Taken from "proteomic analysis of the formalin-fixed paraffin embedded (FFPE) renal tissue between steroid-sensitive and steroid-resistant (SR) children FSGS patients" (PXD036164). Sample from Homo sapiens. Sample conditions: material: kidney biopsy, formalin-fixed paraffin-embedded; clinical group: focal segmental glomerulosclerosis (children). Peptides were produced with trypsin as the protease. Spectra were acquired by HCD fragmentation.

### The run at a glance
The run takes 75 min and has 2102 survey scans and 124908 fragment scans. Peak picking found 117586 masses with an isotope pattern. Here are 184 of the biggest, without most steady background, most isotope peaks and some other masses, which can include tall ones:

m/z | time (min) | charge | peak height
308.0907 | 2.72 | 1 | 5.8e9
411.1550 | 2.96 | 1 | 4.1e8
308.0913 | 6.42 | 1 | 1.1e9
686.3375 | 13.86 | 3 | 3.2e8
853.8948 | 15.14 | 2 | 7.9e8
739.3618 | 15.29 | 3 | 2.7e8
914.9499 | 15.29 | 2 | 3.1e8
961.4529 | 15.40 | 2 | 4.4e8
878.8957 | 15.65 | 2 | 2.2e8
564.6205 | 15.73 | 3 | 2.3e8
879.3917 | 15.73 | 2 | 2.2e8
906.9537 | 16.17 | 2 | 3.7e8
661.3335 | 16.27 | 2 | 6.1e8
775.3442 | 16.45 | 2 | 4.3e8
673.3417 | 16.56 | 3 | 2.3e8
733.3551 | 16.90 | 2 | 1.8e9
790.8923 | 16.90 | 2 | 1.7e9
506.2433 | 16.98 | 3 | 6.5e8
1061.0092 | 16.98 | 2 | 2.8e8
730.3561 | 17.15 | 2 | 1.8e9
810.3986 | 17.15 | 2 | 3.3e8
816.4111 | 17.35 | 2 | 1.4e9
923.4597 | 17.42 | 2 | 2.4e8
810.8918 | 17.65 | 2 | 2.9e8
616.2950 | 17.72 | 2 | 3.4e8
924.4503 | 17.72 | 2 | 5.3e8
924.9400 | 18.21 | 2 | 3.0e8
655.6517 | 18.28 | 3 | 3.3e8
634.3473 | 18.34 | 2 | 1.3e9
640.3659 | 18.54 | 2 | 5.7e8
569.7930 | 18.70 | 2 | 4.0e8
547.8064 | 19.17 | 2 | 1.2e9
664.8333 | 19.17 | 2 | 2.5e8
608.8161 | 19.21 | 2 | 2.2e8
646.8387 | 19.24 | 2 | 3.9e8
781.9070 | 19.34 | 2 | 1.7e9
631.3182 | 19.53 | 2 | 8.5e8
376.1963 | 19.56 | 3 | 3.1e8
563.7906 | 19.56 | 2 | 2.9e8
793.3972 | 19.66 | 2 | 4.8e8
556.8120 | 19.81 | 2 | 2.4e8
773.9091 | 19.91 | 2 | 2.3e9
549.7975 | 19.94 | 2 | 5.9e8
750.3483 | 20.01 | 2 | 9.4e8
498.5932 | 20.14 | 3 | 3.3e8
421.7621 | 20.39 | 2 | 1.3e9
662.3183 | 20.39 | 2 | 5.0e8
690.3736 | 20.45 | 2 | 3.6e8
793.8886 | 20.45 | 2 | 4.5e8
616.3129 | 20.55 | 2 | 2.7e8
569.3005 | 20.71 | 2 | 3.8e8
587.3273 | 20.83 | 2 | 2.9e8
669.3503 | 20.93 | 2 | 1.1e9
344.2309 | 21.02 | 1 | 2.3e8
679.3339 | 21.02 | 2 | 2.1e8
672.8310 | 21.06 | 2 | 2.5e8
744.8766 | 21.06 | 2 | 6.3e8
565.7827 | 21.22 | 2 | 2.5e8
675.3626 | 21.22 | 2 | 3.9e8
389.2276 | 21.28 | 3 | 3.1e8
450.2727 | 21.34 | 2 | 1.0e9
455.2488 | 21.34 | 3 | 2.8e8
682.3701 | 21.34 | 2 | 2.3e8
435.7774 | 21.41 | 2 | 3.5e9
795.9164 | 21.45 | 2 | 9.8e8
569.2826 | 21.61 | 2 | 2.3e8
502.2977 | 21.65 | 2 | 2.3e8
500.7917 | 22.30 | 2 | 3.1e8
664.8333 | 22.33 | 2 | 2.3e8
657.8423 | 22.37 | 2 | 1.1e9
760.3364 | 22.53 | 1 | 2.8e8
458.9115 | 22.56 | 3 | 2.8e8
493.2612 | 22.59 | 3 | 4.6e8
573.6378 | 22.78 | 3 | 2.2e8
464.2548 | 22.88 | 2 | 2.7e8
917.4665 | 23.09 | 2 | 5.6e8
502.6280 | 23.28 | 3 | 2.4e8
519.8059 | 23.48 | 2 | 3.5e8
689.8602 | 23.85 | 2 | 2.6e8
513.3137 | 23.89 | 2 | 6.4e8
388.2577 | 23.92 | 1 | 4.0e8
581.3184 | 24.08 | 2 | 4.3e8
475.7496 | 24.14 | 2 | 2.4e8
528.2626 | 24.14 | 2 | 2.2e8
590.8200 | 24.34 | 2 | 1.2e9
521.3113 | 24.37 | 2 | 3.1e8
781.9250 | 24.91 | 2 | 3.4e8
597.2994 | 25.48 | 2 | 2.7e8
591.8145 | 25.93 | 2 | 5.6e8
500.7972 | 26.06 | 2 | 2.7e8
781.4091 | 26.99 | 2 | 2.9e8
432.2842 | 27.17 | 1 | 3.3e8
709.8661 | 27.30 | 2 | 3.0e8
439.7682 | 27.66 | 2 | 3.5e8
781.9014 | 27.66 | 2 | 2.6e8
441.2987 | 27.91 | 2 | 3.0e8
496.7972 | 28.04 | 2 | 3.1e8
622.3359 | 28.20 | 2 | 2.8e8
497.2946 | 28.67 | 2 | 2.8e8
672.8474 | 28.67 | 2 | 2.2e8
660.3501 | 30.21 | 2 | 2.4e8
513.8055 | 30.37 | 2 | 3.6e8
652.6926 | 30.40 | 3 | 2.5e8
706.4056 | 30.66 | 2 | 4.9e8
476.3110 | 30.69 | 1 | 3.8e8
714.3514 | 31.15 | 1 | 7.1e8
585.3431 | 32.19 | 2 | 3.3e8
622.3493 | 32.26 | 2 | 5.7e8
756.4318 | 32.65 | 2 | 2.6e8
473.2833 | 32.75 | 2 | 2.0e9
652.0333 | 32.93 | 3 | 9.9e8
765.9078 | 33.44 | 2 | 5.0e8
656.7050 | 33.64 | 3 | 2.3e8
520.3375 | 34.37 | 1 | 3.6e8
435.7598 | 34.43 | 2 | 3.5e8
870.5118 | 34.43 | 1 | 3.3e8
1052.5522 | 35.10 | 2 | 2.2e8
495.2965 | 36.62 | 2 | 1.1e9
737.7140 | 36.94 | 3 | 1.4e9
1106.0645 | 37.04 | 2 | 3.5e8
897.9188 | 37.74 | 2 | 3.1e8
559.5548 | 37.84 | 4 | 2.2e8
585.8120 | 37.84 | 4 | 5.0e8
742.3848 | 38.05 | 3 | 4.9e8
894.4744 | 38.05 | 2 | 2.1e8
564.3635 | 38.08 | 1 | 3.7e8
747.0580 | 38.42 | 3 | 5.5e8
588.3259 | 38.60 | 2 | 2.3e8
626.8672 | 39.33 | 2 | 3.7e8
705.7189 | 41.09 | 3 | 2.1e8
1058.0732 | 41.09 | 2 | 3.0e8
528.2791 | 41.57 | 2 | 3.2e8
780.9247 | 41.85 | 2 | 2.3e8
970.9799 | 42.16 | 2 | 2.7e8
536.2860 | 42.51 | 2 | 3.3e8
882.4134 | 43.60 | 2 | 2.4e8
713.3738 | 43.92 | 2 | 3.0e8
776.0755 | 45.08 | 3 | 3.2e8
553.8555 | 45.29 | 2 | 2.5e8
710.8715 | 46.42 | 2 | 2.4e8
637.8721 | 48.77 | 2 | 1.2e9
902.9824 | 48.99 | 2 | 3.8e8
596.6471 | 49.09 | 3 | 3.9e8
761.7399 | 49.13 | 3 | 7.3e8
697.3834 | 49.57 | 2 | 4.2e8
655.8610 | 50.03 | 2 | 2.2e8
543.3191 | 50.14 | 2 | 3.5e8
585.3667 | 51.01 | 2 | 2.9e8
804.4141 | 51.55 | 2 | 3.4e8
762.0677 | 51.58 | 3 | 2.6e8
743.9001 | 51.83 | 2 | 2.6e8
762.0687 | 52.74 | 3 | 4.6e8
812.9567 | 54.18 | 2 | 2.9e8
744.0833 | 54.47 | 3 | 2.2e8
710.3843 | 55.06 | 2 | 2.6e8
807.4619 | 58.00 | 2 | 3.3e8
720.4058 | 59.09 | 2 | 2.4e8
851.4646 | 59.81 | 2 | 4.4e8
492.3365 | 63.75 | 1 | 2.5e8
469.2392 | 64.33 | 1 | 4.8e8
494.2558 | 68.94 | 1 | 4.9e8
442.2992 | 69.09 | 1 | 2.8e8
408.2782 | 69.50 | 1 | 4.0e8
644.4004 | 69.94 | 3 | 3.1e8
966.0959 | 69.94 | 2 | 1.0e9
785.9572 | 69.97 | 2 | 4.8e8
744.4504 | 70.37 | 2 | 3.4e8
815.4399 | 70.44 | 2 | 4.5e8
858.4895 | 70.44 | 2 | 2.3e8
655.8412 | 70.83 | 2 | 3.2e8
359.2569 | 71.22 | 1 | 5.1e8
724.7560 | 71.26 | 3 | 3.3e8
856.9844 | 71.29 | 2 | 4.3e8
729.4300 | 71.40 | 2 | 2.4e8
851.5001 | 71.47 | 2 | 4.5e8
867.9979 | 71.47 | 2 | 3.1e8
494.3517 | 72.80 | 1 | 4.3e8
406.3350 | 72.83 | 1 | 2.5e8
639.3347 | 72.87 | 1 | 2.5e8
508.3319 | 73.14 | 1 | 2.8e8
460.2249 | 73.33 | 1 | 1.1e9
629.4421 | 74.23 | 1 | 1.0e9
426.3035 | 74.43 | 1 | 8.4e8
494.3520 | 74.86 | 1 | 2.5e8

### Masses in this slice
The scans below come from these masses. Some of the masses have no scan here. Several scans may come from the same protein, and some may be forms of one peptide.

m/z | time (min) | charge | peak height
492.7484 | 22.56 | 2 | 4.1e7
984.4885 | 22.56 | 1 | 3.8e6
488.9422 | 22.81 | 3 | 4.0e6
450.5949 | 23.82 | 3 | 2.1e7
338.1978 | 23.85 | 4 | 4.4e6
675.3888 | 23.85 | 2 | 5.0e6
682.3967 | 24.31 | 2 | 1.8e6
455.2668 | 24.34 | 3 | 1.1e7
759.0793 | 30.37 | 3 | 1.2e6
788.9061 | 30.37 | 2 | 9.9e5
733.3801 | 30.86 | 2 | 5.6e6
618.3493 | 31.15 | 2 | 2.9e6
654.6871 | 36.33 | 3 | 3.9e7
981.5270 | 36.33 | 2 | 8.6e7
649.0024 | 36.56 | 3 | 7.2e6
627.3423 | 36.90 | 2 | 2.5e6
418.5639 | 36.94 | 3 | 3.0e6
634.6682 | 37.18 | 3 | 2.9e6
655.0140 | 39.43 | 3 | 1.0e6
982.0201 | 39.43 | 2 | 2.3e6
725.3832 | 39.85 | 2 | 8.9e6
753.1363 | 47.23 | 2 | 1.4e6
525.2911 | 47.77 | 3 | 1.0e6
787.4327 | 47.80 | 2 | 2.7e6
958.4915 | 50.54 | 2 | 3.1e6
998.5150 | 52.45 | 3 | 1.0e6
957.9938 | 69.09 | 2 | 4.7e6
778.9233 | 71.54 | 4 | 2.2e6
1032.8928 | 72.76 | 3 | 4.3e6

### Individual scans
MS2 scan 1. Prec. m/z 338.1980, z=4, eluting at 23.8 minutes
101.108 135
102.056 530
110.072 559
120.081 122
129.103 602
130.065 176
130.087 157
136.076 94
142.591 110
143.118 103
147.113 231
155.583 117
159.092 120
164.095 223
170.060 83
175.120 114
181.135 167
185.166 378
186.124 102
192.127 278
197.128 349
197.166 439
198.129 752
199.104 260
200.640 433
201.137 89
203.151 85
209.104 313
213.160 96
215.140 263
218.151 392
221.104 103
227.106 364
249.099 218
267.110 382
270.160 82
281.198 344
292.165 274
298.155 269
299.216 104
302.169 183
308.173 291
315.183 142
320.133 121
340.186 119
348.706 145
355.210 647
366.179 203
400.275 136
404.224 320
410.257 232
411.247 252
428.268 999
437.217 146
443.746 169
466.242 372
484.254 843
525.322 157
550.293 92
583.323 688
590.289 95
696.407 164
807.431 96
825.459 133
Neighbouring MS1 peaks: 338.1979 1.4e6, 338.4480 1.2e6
Assignments:
101.11 → a1
102.06 → immonium E
110.07 → immonium H
129.10 → y1-H2O
130.09 → y1-NH3
147.11 → y1
159.09 → immonium W
185.17 → int. LV-CO
209.10 → int. HA
213.16 → int. LV
218.15 → y2
227.11 → int. PE
249.10 → int. EH-H2O
267.11 → int. EH
292.17 → y5(2+)
298.16 → b2-NH3
308.17 → y8(3+)
315.18 → b2
340.19 → int. LPE
348.71 → y6(2+)
355.21 → y3
366.18 → int. VEH
400.28 → a3
404.22 → y7-H2O(2+)
410.26 → b3-H2O
428.27 → b3
437.22 → int. VEHA
466.24 → y4-H2O
484.25 → y4
525.32 → b4
583.32 → y5
696.41 → y6
Best candidate: KWLPELVEHAK, confident
Protein: Methylmalonate-semialdehyde/malonate-semialdehyde dehydrogenase [acylating], mitochondrial (ALDH6A1, Q02252)

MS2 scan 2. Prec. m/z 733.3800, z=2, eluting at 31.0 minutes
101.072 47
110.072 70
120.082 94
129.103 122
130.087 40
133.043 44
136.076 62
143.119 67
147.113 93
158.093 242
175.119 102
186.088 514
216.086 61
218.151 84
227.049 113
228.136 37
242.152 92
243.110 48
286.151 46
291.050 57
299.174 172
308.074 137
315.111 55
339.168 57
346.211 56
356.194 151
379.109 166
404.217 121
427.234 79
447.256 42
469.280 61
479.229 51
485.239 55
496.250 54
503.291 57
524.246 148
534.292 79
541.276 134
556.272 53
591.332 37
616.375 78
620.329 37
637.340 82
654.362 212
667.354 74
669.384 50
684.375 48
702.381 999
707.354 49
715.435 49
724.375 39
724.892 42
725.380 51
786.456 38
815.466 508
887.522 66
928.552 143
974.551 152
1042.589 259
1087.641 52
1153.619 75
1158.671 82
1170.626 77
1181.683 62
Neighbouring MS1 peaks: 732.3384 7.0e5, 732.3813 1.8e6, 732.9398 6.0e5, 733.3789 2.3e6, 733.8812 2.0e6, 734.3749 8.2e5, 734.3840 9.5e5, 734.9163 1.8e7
Assignments:
129.10 → y1-H2O
130.09 → y1-NH3
133.04 → a1
147.11 → y1
218.15 → y2
308.07 → b2
315.11 → b3-CH4SO
379.11 → b3
404.22 → y4
503.29 → y5
616.38 → y6
715.44 → y7
724.38 → parent-H2O(2+)
887.52 → y9
974.55 → y10
1087.64 → y11
1158.67 → y12
Best candidate: C(+57.02)M(+15.99)ALSTAVLVGEAK, confident
Protein: Methylmalonate-semialdehyde/malonate-semialdehyde dehydrogenase [acylating], mitochondrial (ALDH6A1, Q02252)

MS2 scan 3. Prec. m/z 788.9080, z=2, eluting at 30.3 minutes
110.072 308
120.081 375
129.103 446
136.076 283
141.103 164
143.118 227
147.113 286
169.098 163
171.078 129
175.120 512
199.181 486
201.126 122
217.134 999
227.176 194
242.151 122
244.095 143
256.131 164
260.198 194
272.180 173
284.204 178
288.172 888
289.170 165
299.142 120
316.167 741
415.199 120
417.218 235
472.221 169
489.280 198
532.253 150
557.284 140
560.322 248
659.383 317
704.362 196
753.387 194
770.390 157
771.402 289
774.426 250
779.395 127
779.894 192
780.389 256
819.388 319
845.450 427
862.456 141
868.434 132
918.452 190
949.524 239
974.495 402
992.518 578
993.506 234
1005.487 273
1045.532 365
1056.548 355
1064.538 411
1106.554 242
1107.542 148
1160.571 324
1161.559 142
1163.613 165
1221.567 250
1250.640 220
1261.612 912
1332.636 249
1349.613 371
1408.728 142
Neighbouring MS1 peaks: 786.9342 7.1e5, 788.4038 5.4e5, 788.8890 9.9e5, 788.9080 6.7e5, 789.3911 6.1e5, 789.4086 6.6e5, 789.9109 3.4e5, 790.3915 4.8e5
Assignments:
136.08 → immonium Y
141.10 → a2
169.10 → b2
175.12 → y1
256.13 → b3
753.39 → y14(2+)
779.89 → parent-H2O(2+)
780.39 → parent-NH3(2+)
845.45 → y7-NH3
949.52 → y8
1064.54 → y9
1163.61 → y10
1250.64 → y11
1408.73 → y13
Best candidate: APSASVDSSLYNLPR, probable
Protein: GRB2-associated-binding protein 1 (GAB1, Q13480)
Another precursor seems to contribute: ILGADTSVDLEETGR, charge 2, m/z 788.40; its peaks: b2 227.18, y6 704.36, y7 819.39, y9 1005.49, y11 1221.57

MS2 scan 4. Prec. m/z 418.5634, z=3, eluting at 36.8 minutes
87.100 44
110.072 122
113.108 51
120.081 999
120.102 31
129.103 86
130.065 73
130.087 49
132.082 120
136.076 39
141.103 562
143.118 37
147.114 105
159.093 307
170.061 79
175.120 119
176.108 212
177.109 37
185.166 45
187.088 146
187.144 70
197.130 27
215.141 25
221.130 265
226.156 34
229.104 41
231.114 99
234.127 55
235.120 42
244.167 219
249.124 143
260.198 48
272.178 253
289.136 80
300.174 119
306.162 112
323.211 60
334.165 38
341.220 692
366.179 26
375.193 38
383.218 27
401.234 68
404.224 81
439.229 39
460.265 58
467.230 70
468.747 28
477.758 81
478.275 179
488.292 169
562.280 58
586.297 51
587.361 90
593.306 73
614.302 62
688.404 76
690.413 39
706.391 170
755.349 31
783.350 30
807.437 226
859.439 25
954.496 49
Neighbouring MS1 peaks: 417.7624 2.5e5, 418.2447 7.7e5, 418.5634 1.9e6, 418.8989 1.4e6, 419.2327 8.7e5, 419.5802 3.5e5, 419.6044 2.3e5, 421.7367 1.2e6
Assignments:
110.07 → immonium H
120.08 → immonium F
129.10 → y1-H2O
130.09 → y1-NH3
147.11 → y1
159.09 → immonium W
187.14 → int. TL-CO
197.13 → int. TL-H2O
215.14 → int. TL
221.13 → int. FT-CO
226.16 → y2-H2O
231.11 → int. FT-H2O
235.12 → int. HP
244.17 → y2
249.12 → int. FT
272.18 → a2
300.17 → b2
323.21 → y3-H2O
341.22 → y3
366.18 → int. LDH
404.22 → y7(2+)
467.23 → int. TLDH
468.75 → y8-H2O(2+)
477.76 → y8(2+)
478.28 → y4
562.28 → y9-NH3(2+)
593.31 → y5
706.39 → y6
807.44 → y7
954.50 → y8
Best candidate: LWFTLDHPPK, confident
Protein: NADH-cytochrome b5 reductase 1 (CYB5R1, Q9UHQ9)

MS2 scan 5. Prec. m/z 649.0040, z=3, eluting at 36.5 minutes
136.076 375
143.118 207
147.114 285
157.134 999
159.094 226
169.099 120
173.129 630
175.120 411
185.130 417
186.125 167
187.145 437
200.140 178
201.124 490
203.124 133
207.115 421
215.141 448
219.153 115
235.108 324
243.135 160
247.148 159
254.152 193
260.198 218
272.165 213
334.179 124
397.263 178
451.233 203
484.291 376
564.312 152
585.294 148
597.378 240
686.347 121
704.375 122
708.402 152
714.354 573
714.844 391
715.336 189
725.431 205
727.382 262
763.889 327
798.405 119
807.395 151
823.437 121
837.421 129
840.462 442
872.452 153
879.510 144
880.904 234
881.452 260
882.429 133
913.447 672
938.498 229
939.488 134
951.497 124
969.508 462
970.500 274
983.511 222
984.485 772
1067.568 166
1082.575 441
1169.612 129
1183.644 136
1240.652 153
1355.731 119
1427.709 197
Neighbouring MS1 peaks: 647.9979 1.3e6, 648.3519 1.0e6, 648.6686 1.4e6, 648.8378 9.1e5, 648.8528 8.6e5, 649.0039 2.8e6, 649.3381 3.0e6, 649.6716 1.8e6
Assignments:
136.08 → immonium Y
157.13 → a2
175.12 → y1
185.13 → b2
254.15 → b3-H2O
272.17 → b3
334.18 → int. SFV
451.23 → y3
564.31 → y4
714.35 → y12(2+)
727.38 → y5
763.89 → y13(2+)
837.42 → y14(2+)
913.45 → y7
984.49 → y8
1169.61 → y9
1427.71 → y12
Best candidate: AISFVGSNK(+57.02)AGEYIFER, probable
Protein: Methylmalonate-semialdehyde/malonate-semialdehyde dehydrogenase [acylating], mitochondrial (ALDH6A1, Q02252)

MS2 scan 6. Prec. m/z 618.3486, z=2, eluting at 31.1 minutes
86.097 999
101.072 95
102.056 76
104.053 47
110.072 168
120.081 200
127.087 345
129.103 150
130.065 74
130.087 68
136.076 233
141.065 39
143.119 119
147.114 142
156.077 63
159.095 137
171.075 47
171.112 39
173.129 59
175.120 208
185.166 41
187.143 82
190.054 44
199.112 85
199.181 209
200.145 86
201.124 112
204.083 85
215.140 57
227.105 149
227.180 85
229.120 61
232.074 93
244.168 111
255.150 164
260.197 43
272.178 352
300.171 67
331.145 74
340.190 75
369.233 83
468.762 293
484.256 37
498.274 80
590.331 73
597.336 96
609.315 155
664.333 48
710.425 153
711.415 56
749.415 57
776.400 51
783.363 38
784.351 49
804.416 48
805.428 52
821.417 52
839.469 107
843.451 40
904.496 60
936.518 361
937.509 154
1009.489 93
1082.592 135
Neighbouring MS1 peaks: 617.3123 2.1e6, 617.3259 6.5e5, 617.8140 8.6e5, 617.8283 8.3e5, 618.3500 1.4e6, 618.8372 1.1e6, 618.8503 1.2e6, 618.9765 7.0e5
Assignments:
86.10 → immonium L/I
102.06 → immonium E
110.07 → immonium H
129.10 → y1-H2O
130.09 → y1-NH3
147.11 → y1
159.10 → immonium W
201.12 → y2-NH3
272.18 → a2
300.17 → b2
340.19 → int. LPE
369.23 → a3
468.76 → y8(2+)
498.27 → y4
597.34 → y5
710.43 → y6
839.47 → y7
936.52 → y8
Best candidate: WLPELVE(+14.02)HAK, likely
Protein: Methylmalonate-semialdehyde/malonate-semialdehyde dehydrogenase [acylating], mitochondrial (ALDH6A1, Q02252), if the peptide is right

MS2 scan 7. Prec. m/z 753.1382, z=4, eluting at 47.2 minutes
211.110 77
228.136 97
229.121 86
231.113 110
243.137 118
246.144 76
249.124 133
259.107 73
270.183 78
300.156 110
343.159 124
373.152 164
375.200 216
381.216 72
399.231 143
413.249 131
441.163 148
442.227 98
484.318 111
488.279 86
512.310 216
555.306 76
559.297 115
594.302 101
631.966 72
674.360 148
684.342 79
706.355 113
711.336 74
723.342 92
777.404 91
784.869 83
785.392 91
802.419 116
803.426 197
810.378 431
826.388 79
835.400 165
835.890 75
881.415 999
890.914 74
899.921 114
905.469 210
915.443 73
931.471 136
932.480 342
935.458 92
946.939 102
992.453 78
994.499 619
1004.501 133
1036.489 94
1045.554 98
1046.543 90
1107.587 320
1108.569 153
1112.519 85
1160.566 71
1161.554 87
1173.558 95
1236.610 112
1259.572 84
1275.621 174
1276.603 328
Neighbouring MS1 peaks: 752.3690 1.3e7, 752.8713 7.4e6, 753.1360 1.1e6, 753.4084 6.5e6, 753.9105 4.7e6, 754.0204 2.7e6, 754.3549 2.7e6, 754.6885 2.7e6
Assignments: none made
Best candidate: none found

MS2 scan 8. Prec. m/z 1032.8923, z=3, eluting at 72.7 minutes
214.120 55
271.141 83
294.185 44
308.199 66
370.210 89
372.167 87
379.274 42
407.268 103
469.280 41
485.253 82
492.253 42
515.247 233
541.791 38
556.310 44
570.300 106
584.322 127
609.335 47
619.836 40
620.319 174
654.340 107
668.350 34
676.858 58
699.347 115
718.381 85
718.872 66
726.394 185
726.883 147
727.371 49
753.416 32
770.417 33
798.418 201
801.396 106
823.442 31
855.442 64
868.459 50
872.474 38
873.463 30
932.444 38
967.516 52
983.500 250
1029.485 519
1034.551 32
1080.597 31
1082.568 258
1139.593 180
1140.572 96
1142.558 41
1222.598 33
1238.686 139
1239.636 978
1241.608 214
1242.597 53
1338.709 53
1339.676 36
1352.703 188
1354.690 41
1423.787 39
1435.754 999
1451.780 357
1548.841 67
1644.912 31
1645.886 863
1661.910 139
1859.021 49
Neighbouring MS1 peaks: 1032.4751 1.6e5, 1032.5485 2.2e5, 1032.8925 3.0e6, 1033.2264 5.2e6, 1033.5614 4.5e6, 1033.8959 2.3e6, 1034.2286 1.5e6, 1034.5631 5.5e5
Assignments:
214.12 → int. VN
271.14 → int. GVN
294.19 → int. PVP
308.20 → int. PIP
370.21 → int. VGVN
372.17 → b3
407.27 → int. VPIP
485.25 → b4
492.25 → b9(2+)
515.25 → y9(2+)
541.79 → b10(2+)
570.30 → b11(2+)
584.32 → b5
619.84 → b12(2+)
620.32 → y11(2+)
668.35 → b13-NH3(2+)
676.86 → b13(2+)
699.35 → b6
718.38 → y13(2+)
726.39 → b14(2+)
798.42 → b7
801.40 → y7
823.44 → y15(2+)
855.44 → b8
932.44 → y8
983.50 → b9
1029.49 → y9
1082.57 → b10
1139.59 → b11
1142.56 → y10
1222.60 → y11-NH3
1239.64 → y11
1338.71 → y12
1352.70 → b13
1423.79 → a14
1435.75 → y13
1451.78 → b14
1548.84 → b15
1644.91 → b16-NH3
1645.89 → y15
1661.91 → b16
1859.02 → y17
Best candidate: YAHLVDVGQVGVNVPIPVPLPMFSFTGSR, confident
Protein: Methylmalonate-semialdehyde/malonate-semialdehyde dehydrogenase [acylating], mitochondrial (ALDH6A1, Q02252)

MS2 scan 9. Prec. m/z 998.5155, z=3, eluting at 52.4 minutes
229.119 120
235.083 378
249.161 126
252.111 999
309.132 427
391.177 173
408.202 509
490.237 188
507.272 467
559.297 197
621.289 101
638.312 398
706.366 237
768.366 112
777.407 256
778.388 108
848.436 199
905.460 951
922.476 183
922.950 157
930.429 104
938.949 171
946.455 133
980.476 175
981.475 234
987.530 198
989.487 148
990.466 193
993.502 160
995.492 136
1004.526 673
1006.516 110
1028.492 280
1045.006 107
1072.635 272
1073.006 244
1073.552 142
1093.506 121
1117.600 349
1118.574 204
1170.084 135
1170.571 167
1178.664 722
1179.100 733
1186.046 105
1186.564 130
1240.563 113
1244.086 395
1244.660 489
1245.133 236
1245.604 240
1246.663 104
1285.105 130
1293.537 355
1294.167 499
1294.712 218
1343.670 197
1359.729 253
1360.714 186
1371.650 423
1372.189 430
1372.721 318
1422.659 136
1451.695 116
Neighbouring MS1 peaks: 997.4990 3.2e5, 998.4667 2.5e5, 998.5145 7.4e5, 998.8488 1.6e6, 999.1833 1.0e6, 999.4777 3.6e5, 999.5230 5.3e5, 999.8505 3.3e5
Assignments: none made
Best candidate: no peptide assigned

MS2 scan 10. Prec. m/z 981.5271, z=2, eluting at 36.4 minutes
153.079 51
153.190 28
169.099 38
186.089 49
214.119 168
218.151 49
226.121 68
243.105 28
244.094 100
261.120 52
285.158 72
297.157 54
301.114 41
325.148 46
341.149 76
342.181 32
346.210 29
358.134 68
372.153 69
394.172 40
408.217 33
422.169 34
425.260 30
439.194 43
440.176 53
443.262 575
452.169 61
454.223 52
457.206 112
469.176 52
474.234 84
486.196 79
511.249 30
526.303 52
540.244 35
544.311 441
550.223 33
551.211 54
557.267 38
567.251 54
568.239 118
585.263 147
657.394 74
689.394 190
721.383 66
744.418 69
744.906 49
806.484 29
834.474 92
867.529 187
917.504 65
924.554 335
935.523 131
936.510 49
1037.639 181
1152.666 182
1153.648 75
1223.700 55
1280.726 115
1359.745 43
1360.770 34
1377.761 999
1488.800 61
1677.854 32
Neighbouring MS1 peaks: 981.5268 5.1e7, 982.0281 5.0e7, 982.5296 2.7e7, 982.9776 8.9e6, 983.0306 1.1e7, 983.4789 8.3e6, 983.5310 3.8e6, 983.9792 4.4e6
Assignments:
186.09 → int. NA
214.12 → b2
218.15 → y2
226.12 → int. QP
244.09 → int. DQ
285.16 → b3
297.16 → int. PQA
301.11 → int. GDQ
325.15 → b4-NH3
341.15 → int. DQP
342.18 → b4
346.21 → y3
358.13 → int. NAGD
372.15 → int. AGDQ
439.19 → b5-H2O
440.18 → b5-NH3
443.26 → y4
457.21 → b5
511.25 → int. PGADLG
526.30 → y5-H2O
544.31 → y5
557.27 → a6
567.25 → b6-H2O
568.24 → b6-NH3
585.26 → b6
657.39 → y6
689.39 → y14(2+)
744.42 → y15-H2O(2+)
744.91 → y15-NH3(2+)
867.53 → y8
924.55 → y9
1037.64 → y10
1152.67 → y11
1223.70 → y12
1280.73 → y13
1377.76 → y14
1488.80 → y15-NH3
Best candidate: VNAGDQPGADLGPLITPQAK, confident
Protein: Methylmalonate-semialdehyde/malonate-semialdehyde dehydrogenase [acylating], mitochondrial (ALDH6A1, Q02252)

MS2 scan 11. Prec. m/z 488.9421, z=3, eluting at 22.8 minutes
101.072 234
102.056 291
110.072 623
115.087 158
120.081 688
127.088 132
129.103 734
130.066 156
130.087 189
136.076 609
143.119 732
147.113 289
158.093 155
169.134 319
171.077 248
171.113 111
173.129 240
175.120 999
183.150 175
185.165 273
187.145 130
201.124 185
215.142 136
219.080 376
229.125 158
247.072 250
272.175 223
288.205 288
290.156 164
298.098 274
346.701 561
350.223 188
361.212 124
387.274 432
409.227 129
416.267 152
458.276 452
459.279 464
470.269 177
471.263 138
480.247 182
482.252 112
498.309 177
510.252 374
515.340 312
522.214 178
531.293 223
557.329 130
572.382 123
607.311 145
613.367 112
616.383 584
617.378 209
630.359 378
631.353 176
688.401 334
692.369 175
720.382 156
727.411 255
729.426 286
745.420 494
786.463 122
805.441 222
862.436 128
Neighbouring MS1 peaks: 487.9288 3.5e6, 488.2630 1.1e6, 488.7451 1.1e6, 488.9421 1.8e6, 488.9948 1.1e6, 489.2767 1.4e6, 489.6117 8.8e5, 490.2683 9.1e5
Assignments:
101.07 → immonium Q
102.06 → immonium E
110.07 → immonium H
158.09 → y1-NH3
175.12 → y1
185.17 → a2
288.21 → y2
350.22 → b3
387.27 → y3
498.31 → y4-NH3
510.25 → b4
515.34 → y4
607.31 → b5
616.38 → y5
720.38 → b6
727.41 → y6-H2O
745.42 → y6
Best candidate: LVHC(+57.02)PIETQVLR, confident
Protein: Retinoic acid receptor responder protein 2 (RARRES2, Q99969)

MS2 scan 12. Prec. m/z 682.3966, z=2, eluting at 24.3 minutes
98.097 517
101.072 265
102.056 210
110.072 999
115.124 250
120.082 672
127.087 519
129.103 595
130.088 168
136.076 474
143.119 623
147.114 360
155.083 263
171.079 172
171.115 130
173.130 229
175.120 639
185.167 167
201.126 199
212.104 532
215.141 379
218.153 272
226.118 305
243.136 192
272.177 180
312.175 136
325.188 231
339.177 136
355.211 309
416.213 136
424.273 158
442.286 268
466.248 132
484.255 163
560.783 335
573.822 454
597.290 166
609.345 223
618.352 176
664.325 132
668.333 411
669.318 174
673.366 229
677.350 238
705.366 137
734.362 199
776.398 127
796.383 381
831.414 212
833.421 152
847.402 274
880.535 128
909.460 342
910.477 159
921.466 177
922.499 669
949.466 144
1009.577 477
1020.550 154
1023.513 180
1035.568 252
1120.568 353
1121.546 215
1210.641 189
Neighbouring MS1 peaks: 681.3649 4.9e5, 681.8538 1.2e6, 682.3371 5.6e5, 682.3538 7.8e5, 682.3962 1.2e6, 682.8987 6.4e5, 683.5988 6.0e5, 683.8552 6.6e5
Relative to scan 1, this peptide measures about 14.02 Da heavier. Shared peaks include that scan's y1, y2, y3 and y4. Moved by the same mass: that scan's b3 to 442.29.
Assignments:
102.06 → immonium E
110.07 → immonium H
115.12 → a1
129.10 → y1-H2O
130.09 → y1-NH3
147.11 → y1
201.13 → y2-NH3
218.15 → y2
312.18 → b2-NH3
355.21 → y3
424.27 → b3-H2O
442.29 → b3
466.25 → y4-H2O
484.26 → y4
573.82 → b9(2+)
609.35 → b10(2+)
705.37 → int. PELVEH
880.54 → b7
922.50 → y8
1009.58 → b8
Best candidate: K(+14.02)WLPELVEHAK, probable
Protein: Methylmalonate-semialdehyde/malonate-semialdehyde dehydrogenase [acylating], mitochondrial (ALDH6A1, Q02252)

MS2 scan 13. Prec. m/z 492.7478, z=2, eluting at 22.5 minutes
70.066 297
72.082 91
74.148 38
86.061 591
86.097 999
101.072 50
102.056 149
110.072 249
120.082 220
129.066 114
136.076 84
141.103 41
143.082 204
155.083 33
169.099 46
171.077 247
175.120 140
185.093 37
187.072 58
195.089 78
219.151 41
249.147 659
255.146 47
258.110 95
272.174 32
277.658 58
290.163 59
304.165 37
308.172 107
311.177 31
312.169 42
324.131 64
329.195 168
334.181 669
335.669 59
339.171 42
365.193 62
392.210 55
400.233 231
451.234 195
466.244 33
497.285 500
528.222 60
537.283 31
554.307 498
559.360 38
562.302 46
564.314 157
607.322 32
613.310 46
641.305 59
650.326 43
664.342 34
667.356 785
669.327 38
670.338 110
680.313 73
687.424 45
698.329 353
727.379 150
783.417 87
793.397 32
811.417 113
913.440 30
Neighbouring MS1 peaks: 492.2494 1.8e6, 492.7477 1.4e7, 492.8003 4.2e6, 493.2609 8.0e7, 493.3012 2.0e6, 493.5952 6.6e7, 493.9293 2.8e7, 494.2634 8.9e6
Relative to scan 5, the neutral mass is about 960.51 Da lighter. Shared peaks include scan 5's y1, y3, y4, y5 and y7.
Assignments:
86.10 → immonium L/I
101.07 → a2
102.06 → immonium E
120.08 → immonium F
129.07 → b2
136.08 → immonium Y
175.12 → y1
258.11 → b3
304.17 → y2
451.23 → y3
564.31 → y4
727.38 → y5
913.44 → y7
Best candidate: AGEYIFER, confident
Protein: Methylmalonate-semialdehyde/malonate-semialdehyde dehydrogenase [acylating], mitochondrial (ALDH6A1, Q02252)

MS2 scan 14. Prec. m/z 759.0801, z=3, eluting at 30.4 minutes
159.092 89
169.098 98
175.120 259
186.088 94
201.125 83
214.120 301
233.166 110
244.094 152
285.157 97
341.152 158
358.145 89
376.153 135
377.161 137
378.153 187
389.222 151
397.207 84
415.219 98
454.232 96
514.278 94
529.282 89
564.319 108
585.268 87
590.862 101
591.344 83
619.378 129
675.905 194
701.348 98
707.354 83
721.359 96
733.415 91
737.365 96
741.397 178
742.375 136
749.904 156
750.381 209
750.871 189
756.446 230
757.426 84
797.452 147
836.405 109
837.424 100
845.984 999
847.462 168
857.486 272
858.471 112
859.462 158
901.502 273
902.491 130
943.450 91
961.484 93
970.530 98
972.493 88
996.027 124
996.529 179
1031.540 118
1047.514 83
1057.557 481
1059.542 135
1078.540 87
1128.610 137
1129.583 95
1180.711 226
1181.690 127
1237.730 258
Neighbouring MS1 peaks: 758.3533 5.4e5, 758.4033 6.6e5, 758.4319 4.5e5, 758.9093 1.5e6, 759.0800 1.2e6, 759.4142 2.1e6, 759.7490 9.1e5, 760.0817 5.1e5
Relative to scan 10, the neutral mass is about 313.18 Da heavier. Recurring here: scan 10's b2, b3 and b6. Moved by the same mass, divided by the ion's charge: scan 10's y4 to 756.45 (y6 here), y5 to 857.49 (y7 here), y8 to 1180.71 (y10 here), y9 to 1237.73 (y11 here), y14(2+) to 845.98 (y16(2+) here).
Assignments:
175.12 → y1
186.09 → int. NA
214.12 → b2
244.09 → int. DQ
285.16 → b3
454.23 → int. PGADL
585.27 → b6
590.86 → y10(2+)
619.38 → y11(2+)
675.91 → y12(2+)
733.42 → y13(2+)
756.45 → y6
797.45 → y15(2+)
845.98 → y16(2+)
857.49 → y7
901.50 → y17-NH3(2+)
970.53 → b20-H2O(2+)
996.03 → y19(2+)
996.53 → y19(2+) 13C
1031.54 → y20(2+)
1180.71 → y10
1237.73 → y11
Best candidate: VNAGDQPGADLGPLITPQAK(+14.02)E(+14.02)R, probable
Protein: Methylmalonate-semialdehyde/malonate-semialdehyde dehydrogenase [acylating], mitochondrial (ALDH6A1, Q02252)

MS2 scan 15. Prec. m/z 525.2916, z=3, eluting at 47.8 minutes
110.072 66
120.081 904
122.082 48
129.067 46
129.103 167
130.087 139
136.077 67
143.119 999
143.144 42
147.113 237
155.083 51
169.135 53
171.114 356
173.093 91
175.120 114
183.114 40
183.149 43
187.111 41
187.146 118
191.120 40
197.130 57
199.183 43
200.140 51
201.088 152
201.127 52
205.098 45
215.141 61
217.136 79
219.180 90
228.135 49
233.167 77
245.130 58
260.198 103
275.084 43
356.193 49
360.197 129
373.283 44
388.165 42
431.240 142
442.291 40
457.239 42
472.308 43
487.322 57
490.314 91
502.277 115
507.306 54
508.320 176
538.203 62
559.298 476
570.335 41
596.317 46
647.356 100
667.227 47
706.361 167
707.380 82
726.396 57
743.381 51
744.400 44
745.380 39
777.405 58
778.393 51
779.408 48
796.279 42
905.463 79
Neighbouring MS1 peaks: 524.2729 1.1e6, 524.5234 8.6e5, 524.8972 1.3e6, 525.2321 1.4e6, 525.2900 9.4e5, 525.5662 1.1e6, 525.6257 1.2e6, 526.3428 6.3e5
Assignments:
120.08 → immonium F
175.12 → y1
187.15 → a2
197.13 → b2-H2O
215.14 → b2
228.14 → int. VGA
356.19 → int. LNQ
360.20 → y3
431.24 → y4
457.24 → b4
502.28 → y5
559.30 → y6
570.34 → b5
706.36 → y7
777.41 → y8
905.46 → y10
Best candidate: TLNQLVGAAFGAAGQR, confident
Protein: Methylmalonate-semialdehyde/malonate-semialdehyde dehydrogenase [acylating], mitochondrial (ALDH6A1, Q02252)

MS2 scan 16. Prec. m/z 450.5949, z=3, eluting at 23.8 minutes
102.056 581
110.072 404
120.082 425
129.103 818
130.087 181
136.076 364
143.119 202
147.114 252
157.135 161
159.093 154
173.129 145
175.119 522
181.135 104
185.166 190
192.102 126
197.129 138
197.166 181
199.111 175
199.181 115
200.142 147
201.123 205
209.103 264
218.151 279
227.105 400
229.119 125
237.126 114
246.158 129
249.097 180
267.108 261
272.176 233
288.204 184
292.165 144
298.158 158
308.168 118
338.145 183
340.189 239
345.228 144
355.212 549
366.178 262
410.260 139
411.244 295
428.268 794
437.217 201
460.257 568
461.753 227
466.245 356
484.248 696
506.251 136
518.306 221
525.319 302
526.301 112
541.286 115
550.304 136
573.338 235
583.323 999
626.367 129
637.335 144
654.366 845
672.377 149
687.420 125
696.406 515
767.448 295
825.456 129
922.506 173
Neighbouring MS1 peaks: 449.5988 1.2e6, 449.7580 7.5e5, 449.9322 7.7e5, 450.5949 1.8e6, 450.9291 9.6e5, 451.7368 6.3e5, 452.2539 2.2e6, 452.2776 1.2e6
Same neutral mass as scan 1, at another charge and at about the same time. Recurring here: scan 1's b4, y1, y2, y3, y4, y5, y5(2+) and y6.
Assignments:
102.06 → immonium E
110.07 → immonium H
129.10 → y1-H2O
130.09 → y1-NH3
147.11 → y1
159.09 → immonium W
200.14 → y2-H2O
201.12 → y2-NH3
209.10 → int. HA
218.15 → y2
227.11 → int. PE
229.12 → int. VE
267.11 → int. EH
292.17 → y5(2+)
298.16 → b2-NH3
338.15 → int. EHA
340.19 → y6-NH3(2+)
355.21 → y3
366.18 → int. VEH
410.26 → b3-H2O
411.24 → b3-NH3
428.27 → b3
437.22 → int. VEHA
461.75 → y8(2+)
466.25 → y4-H2O
484.25 → y4
518.31 → y9(2+)
525.32 → b4
583.32 → y5
626.37 → a5
637.34 → b5-NH3
654.37 → b5
696.41 → y6
767.45 → b6
825.46 → y7
922.51 → y8
Best candidate: KWLPELVEHAK, confident
Protein: Methylmalonate-semialdehyde/malonate-semialdehyde dehydrogenase [acylating], mitochondrial (ALDH6A1, Q02252)

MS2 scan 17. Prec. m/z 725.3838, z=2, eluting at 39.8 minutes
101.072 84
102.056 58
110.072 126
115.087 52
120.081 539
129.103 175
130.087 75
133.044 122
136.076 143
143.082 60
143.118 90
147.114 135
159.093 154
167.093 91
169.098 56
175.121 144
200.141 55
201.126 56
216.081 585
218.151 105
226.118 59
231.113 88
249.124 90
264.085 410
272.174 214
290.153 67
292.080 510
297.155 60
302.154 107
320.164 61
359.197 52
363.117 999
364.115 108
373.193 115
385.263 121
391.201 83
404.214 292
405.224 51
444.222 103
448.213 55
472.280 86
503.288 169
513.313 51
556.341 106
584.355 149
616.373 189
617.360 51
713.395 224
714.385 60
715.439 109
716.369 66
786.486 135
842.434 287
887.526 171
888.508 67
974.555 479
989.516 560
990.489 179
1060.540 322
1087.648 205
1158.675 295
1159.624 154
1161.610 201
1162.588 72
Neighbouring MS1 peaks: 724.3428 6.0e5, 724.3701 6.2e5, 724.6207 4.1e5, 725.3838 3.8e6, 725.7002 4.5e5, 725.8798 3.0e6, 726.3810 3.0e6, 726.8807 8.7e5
Compared with scan 2, the neutral mass is about 15.99 Da lighter. Recurring here: that scan's y4, y5, y6, y7, y9, y10, y11 and y12. Shifted by that mass: that scan's b2 to 292.08, b3 to 363.12.
Assignments:
102.06 → immonium E
129.10 → y1-H2O
130.09 → y1-NH3
133.04 → a1
147.11 → y1
200.14 → y2-H2O
201.13 → y2-NH3
218.15 → y2
264.09 → a2
292.08 → b2
359.20 → int. STAV
363.12 → b3
404.21 → y4
503.29 → y5
616.37 → y6
715.44 → y7
716.37 → parent-H2O(2+)
786.49 → y8
887.53 → y9
974.56 → y10
1087.65 → y11
1158.68 → y12
Best candidate: C(+57.02)MALSTAVLVGEAK, confident
Protein: Methylmalonate-semialdehyde/malonate-semialdehyde dehydrogenase [acylating], mitochondrial (ALDH6A1, Q02252)
Another precursor seems to contribute: AAFTAFEEAQLPR, charge 2, m/z 725.88; its peaks: b2 143.08, y1 175.12, y2 272.17, b3 290.15, b4 391.20, y5 584.36, y6 713.40, y8 989.52

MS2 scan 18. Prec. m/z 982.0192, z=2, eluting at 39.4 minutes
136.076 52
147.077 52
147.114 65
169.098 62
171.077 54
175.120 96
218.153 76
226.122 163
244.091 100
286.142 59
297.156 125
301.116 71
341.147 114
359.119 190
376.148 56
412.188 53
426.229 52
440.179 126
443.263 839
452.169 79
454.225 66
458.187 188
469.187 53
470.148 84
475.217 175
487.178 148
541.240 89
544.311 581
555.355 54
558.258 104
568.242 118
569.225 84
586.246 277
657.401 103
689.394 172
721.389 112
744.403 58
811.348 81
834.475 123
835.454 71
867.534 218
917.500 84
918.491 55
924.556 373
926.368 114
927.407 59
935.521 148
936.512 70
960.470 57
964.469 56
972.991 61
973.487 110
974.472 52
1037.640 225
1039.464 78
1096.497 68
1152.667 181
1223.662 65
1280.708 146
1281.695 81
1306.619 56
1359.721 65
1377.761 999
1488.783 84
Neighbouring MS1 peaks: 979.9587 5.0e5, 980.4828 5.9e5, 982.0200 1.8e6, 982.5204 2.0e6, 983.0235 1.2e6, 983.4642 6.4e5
Against scan 10, the neutral mass is about 0.98 Da heavier. Shared peaks include scan 10's y6, y8, y9, y10, y11, y13, y14 and y14(2+). Moved by the same mass: scan 10's b3 to 286.14, b5 to 458.19, b6 to 586.25.
Assignments:
147.11 → y1
218.15 → y2
226.12 → int. QP
286.14 → b3
297.16 → int. PQA
301.12 → int. GDQ
341.15 → int. DQP
359.12 → int. N(+0.98)AGD
426.23 → y4-NH3
440.18 → b5-H2O
443.26 → y4
458.19 → b5
544.31 → y5
558.26 → a6
568.24 → b6-H2O
569.23 → b6-NH3
586.25 → b6
657.40 → y6
689.39 → y14(2+)
744.40 → y15-H2O(2+)
811.35 → b9
867.53 → y8
924.56 → y9
926.37 → b10
972.99 → parent-H2O(2+)
973.49 → parent-NH3(2+)
1037.64 → y10
1039.46 → b11
1096.50 → b12
1152.67 → y11
1280.71 → y13
1306.62 → b14
1377.76 → y14
1488.78 → y15-NH3
Best candidate: VN(+0.98)AGDQPGADLGPLITPQAK, confident
Protein: Methylmalonate-semialdehyde/malonate-semialdehyde dehydrogenase [acylating], mitochondrial (ALDH6A1, Q02252)

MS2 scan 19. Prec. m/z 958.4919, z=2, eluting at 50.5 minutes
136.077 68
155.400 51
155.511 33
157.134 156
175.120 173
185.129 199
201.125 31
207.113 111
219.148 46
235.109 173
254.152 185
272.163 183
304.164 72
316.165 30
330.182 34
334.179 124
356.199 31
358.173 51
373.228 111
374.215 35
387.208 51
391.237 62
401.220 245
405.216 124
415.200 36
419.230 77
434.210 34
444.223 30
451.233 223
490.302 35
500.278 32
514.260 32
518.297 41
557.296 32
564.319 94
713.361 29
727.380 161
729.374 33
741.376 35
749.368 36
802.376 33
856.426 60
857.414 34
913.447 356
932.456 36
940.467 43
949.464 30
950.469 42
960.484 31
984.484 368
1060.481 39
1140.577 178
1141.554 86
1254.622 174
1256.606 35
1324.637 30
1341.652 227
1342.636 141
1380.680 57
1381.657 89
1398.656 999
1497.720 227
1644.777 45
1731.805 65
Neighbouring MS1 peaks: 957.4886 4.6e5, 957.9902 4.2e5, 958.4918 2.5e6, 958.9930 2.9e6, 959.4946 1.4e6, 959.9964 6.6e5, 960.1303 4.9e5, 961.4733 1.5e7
Against scan 5, the neutral mass is about 29.02 Da lighter. Recurring here: that scan's b2, b3, y1, y3, y4, y5, y7 and y8. Moved by the same mass, divided by the ion's charge: scan 5's y9 to 1140.58, y13(2+) to 749.37.
Assignments:
136.08 → immonium Y
157.13 → a2
175.12 → y1
185.13 → b2
201.13 → int. IS
207.11 → int. SF-CO
235.11 → int. SF
254.15 → b3-H2O
272.16 → b3
304.16 → y2
316.17 → int. SFV-H2O
334.18 → int. SFV
358.17 → int. SNK(+27.99)
391.24 → a4
401.22 → b4-H2O
419.23 → b4
434.21 → y3-NH3
451.23 → y3
490.30 → a5
518.30 → b5
564.32 → y4
727.38 → y5
749.37 → y13(2+)
856.43 → y6
857.41 → y15-H2O(2+)
913.45 → y7
984.48 → y8
1140.58 → y9
1254.62 → y10
1324.64 → y11-NH3
1341.65 → y11
1380.68 → y12-H2O
1381.66 → y12-NH3
1398.66 → y12
1497.72 → y13
Best candidate: AISFVGSNK(+27.99)AGEYIFER, probable
Protein: Methylmalonate-semialdehyde/malonate-semialdehyde dehydrogenase [acylating], mitochondrial (ALDH6A1, Q02252)

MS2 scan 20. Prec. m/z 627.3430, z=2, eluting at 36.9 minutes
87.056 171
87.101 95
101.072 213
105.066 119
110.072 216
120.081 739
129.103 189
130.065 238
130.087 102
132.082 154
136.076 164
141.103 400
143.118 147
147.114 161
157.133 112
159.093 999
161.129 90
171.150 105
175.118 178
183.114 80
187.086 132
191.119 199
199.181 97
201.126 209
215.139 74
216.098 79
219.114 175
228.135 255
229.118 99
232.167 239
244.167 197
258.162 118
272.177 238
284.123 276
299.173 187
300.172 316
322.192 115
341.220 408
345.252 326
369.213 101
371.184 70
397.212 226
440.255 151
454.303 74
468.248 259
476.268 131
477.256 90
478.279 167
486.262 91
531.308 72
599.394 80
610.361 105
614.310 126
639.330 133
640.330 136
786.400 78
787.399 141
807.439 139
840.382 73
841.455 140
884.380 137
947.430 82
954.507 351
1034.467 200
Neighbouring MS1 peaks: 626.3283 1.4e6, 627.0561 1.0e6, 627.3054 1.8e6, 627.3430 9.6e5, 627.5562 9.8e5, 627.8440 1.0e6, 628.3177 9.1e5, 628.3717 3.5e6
The same neutral mass as scan 4, in a different charge state and at about the same time. Recurring here: scan 4's b2, y1, y2, y3, y4, y7 and y8.
Assignments:
110.07 → immonium H
120.08 → immonium F
129.10 → y1-H2O
130.09 → y1-NH3
147.11 → y1
159.09 → immonium W
244.17 → y2
272.18 → a2
300.17 → b2
341.22 → y3
478.28 → y4
807.44 → y7
954.51 → y8
Best candidate: LWFTLDHPPK, confident
Protein: NADH-cytochrome b5 reductase 1 (CYB5R1, Q9UHQ9)

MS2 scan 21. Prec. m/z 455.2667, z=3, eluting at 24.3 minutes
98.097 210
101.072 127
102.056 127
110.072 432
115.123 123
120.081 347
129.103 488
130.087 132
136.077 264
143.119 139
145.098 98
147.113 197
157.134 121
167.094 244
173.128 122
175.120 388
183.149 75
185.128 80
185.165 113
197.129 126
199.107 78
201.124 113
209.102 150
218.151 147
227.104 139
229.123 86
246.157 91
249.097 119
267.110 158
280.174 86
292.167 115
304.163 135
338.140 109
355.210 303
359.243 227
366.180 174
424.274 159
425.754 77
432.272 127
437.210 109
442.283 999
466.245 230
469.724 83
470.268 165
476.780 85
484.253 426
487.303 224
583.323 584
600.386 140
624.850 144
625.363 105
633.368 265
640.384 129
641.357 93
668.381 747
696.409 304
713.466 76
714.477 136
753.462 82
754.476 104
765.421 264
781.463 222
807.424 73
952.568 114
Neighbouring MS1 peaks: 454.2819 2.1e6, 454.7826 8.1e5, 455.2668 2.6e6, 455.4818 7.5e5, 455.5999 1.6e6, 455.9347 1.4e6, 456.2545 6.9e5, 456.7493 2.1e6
Same neutral mass as scan 12, at another charge and at about the same time. The peaks in common include that scan's b3, y1, y2, y3 and y4.
Assignments:
102.06 → immonium E
110.07 → immonium H
115.12 → a1
129.10 → y1-H2O
130.09 → y1-NH3
147.11 → y1
199.11 → int. PE-CO
201.12 → y2-NH3
209.10 → int. HA
218.15 → y2
227.10 → int. PE
249.10 → int. EH-H2O
267.11 → int. EH
292.17 → y5(2+)
355.21 → y3
366.18 → int. VEH
424.27 → b3-H2O
442.28 → b3
466.25 → y4-H2O
484.25 → y4
583.32 → y5
640.38 → a5
668.38 → b5
696.41 → y6
781.46 → b6
Best candidate: K(+14.02)WLPELVEHAK, probable
Protein: Methylmalonate-semialdehyde/malonate-semialdehyde dehydrogenase [acylating], mitochondrial (ALDH6A1, Q02252)

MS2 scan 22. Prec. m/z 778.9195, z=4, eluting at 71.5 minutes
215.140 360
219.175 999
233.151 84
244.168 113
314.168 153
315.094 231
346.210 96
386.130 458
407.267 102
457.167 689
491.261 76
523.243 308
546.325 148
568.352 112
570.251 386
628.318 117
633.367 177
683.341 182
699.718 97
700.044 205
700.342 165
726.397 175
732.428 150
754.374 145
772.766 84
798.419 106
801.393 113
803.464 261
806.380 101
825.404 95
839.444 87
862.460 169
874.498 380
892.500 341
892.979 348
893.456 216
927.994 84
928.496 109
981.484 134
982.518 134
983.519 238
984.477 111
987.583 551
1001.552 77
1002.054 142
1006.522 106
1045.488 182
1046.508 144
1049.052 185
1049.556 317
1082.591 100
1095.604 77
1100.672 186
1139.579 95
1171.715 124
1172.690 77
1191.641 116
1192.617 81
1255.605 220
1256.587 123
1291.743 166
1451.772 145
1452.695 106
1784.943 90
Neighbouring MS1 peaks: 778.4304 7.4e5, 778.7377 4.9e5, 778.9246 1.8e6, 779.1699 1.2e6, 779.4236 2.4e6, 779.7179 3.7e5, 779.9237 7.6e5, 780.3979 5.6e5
Against scan 8, this peptide measures about 15.99 Da heavier. Recurring here: scan 8's b7, b11, b14, b14(2+) and y7. Shifted by that mass, divided by the ion's charge: that scan's y9 to 1045.49, y9(2+) to 523.24, y11 to 1255.61, y11(2+) to 628.32.
Assignments:
523.24 → y9(2+)
628.32 → y11(2+)
726.40 → b14(2+)
798.42 → b7
801.39 → y7
981.48 → y9-CH4SO
1045.49 → y9
1139.58 → b11
1255.61 → y11
1451.77 → b14
Best candidate: YAHLVDVGQVGVNVPIPVPLPM(+15.99)FSFTGSR, possible
Protein: Methylmalonate-semialdehyde/malonate-semialdehyde dehydrogenase [acylating], mitochondrial (ALDH6A1, Q02252), if the peptide is right

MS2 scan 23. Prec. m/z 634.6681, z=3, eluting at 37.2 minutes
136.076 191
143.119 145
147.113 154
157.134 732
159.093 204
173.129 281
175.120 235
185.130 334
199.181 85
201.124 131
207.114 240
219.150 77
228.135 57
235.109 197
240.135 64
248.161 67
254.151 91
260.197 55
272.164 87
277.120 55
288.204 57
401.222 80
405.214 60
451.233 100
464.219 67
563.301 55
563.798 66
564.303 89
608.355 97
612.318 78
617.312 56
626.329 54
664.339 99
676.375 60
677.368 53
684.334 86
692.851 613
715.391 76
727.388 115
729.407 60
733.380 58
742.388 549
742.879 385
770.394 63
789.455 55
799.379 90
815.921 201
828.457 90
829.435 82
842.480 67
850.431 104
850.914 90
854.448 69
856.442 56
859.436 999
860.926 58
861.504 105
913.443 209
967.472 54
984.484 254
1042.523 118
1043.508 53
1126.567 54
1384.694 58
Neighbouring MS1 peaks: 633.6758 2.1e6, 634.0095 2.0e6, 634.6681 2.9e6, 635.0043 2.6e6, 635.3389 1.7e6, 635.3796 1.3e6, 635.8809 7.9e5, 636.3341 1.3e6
Relative to scan 5, this peptide measures about 43.01 Da lighter. The peaks in common include scan 5's b2, b3, y1, y3, y5, y7 and y8. Moved by the same mass, divided by the ion's charge: scan 5's y12 to 1384.69, y12(2+) to 692.85, y13(2+) to 742.39, y14(2+) to 815.92.
Assignments:
136.08 → immonium Y
157.13 → a2
173.13 → int. IS-CO
175.12 → y1
185.13 → b2
201.12 → int. IS
207.11 → int. SF-CO
235.11 → int. SF
254.15 → b3-H2O
272.16 → b3
277.12 → int. FE
401.22 → b4-H2O
451.23 → y3
563.80 → y9(2+)
564.30 → y9(2+) 13C
664.34 → y11(2+)
684.33 → y12-NH3(2+)
692.85 → y12(2+)
727.39 → y5
733.38 → y13-H2O(2+)
742.39 → y13(2+)
815.92 → y14(2+)
850.43 → y15-H2O(2+)
850.91 → y15-NH3(2+)
859.44 → y15(2+)
913.44 → y7
984.48 → y8
1384.69 → y12
Best candidate: AISFVGSNK(+14.02)AGEYIFER, probable
Protein: Methylmalonate-semialdehyde/malonate-semialdehyde dehydrogenase [acylating], mitochondrial (ALDH6A1, Q02252)

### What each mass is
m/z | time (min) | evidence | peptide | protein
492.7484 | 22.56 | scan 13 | AGEYIFER | ALDH6A1
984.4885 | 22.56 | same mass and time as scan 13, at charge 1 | AGEYIFER | ALDH6A1
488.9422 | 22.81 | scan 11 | LVHC(+57.02)PIETQVLR | RARRES2
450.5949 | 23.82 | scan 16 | KWLPELVEHAK | ALDH6A1
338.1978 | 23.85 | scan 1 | KWLPELVEHAK | ALDH6A1
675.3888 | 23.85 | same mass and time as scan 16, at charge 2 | KWLPELVEHAK | ALDH6A1
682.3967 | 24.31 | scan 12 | K(+14.02)WLPELVEHAK | ALDH6A1
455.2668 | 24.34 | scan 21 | K(+14.02)WLPELVEHAK | ALDH6A1
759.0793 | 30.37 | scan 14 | VNAGDQPGADLGPLITPQAK(+14.02)E(+14.02)R | ALDH6A1
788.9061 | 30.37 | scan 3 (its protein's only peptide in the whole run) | APSASVDSSLYNLPR | GAB1 (rests on one peptide)
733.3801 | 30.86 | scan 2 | C(+57.02)M(+15.99)ALSTAVLVGEAK | ALDH6A1
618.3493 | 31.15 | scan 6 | WLPELVE(+14.02)HAK (uncertain) | ALDH6A1, if the peptide is right
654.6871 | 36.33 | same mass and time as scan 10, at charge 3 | VNAGDQPGADLGPLITPQAK | ALDH6A1
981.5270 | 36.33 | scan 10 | VNAGDQPGADLGPLITPQAK | ALDH6A1
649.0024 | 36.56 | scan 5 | AISFVGSNK(+57.02)AGEYIFER | ALDH6A1
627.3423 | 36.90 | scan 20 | LWFTLDHPPK | CYB5R1
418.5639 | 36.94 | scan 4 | LWFTLDHPPK | CYB5R1
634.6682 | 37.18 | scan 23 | AISFVGSNK(+14.02)AGEYIFER | ALDH6A1
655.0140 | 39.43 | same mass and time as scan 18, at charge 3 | VN(+0.98)AGDQPGADLGPLITPQAK | ALDH6A1
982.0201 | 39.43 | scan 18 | VN(+0.98)AGDQPGADLGPLITPQAK | ALDH6A1
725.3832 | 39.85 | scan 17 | C(+57.02)MALSTAVLVGEAK | ALDH6A1
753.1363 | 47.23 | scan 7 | unknown | -
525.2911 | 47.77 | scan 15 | TLNQLVGAAFGAAGQR | ALDH6A1
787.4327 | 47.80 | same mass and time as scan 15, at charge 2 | TLNQLVGAAFGAAGQR | ALDH6A1
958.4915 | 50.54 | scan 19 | AISFVGSNK(+27.99)AGEYIFER | ALDH6A1
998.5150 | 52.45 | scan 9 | unknown | -
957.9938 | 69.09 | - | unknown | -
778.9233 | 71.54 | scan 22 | YAHLVDVGQVGVNVPIPVPLPM(+15.99)FSFTGSR (uncertain) | ALDH6A1, if the peptide is right
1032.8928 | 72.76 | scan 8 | YAHLVDVGQVGVNVPIPVPLPMFSFTGSR | ALDH6A1

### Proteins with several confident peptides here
- Scans 1, 2, 5, 8, 10, 12, 13, 14, 15, 16, 17, 18, 19, 21 and 23: 8 peptides of Methylmalonate-semialdehyde/malonate-semialdehyde dehydrogenase [acylating], mitochondrial (ALDH6A1, Q02252). These scans cover residues 256-272, 301-341, 345-366 and 460-488 of its 535 residues. Scans 6 and 22 may belong here too.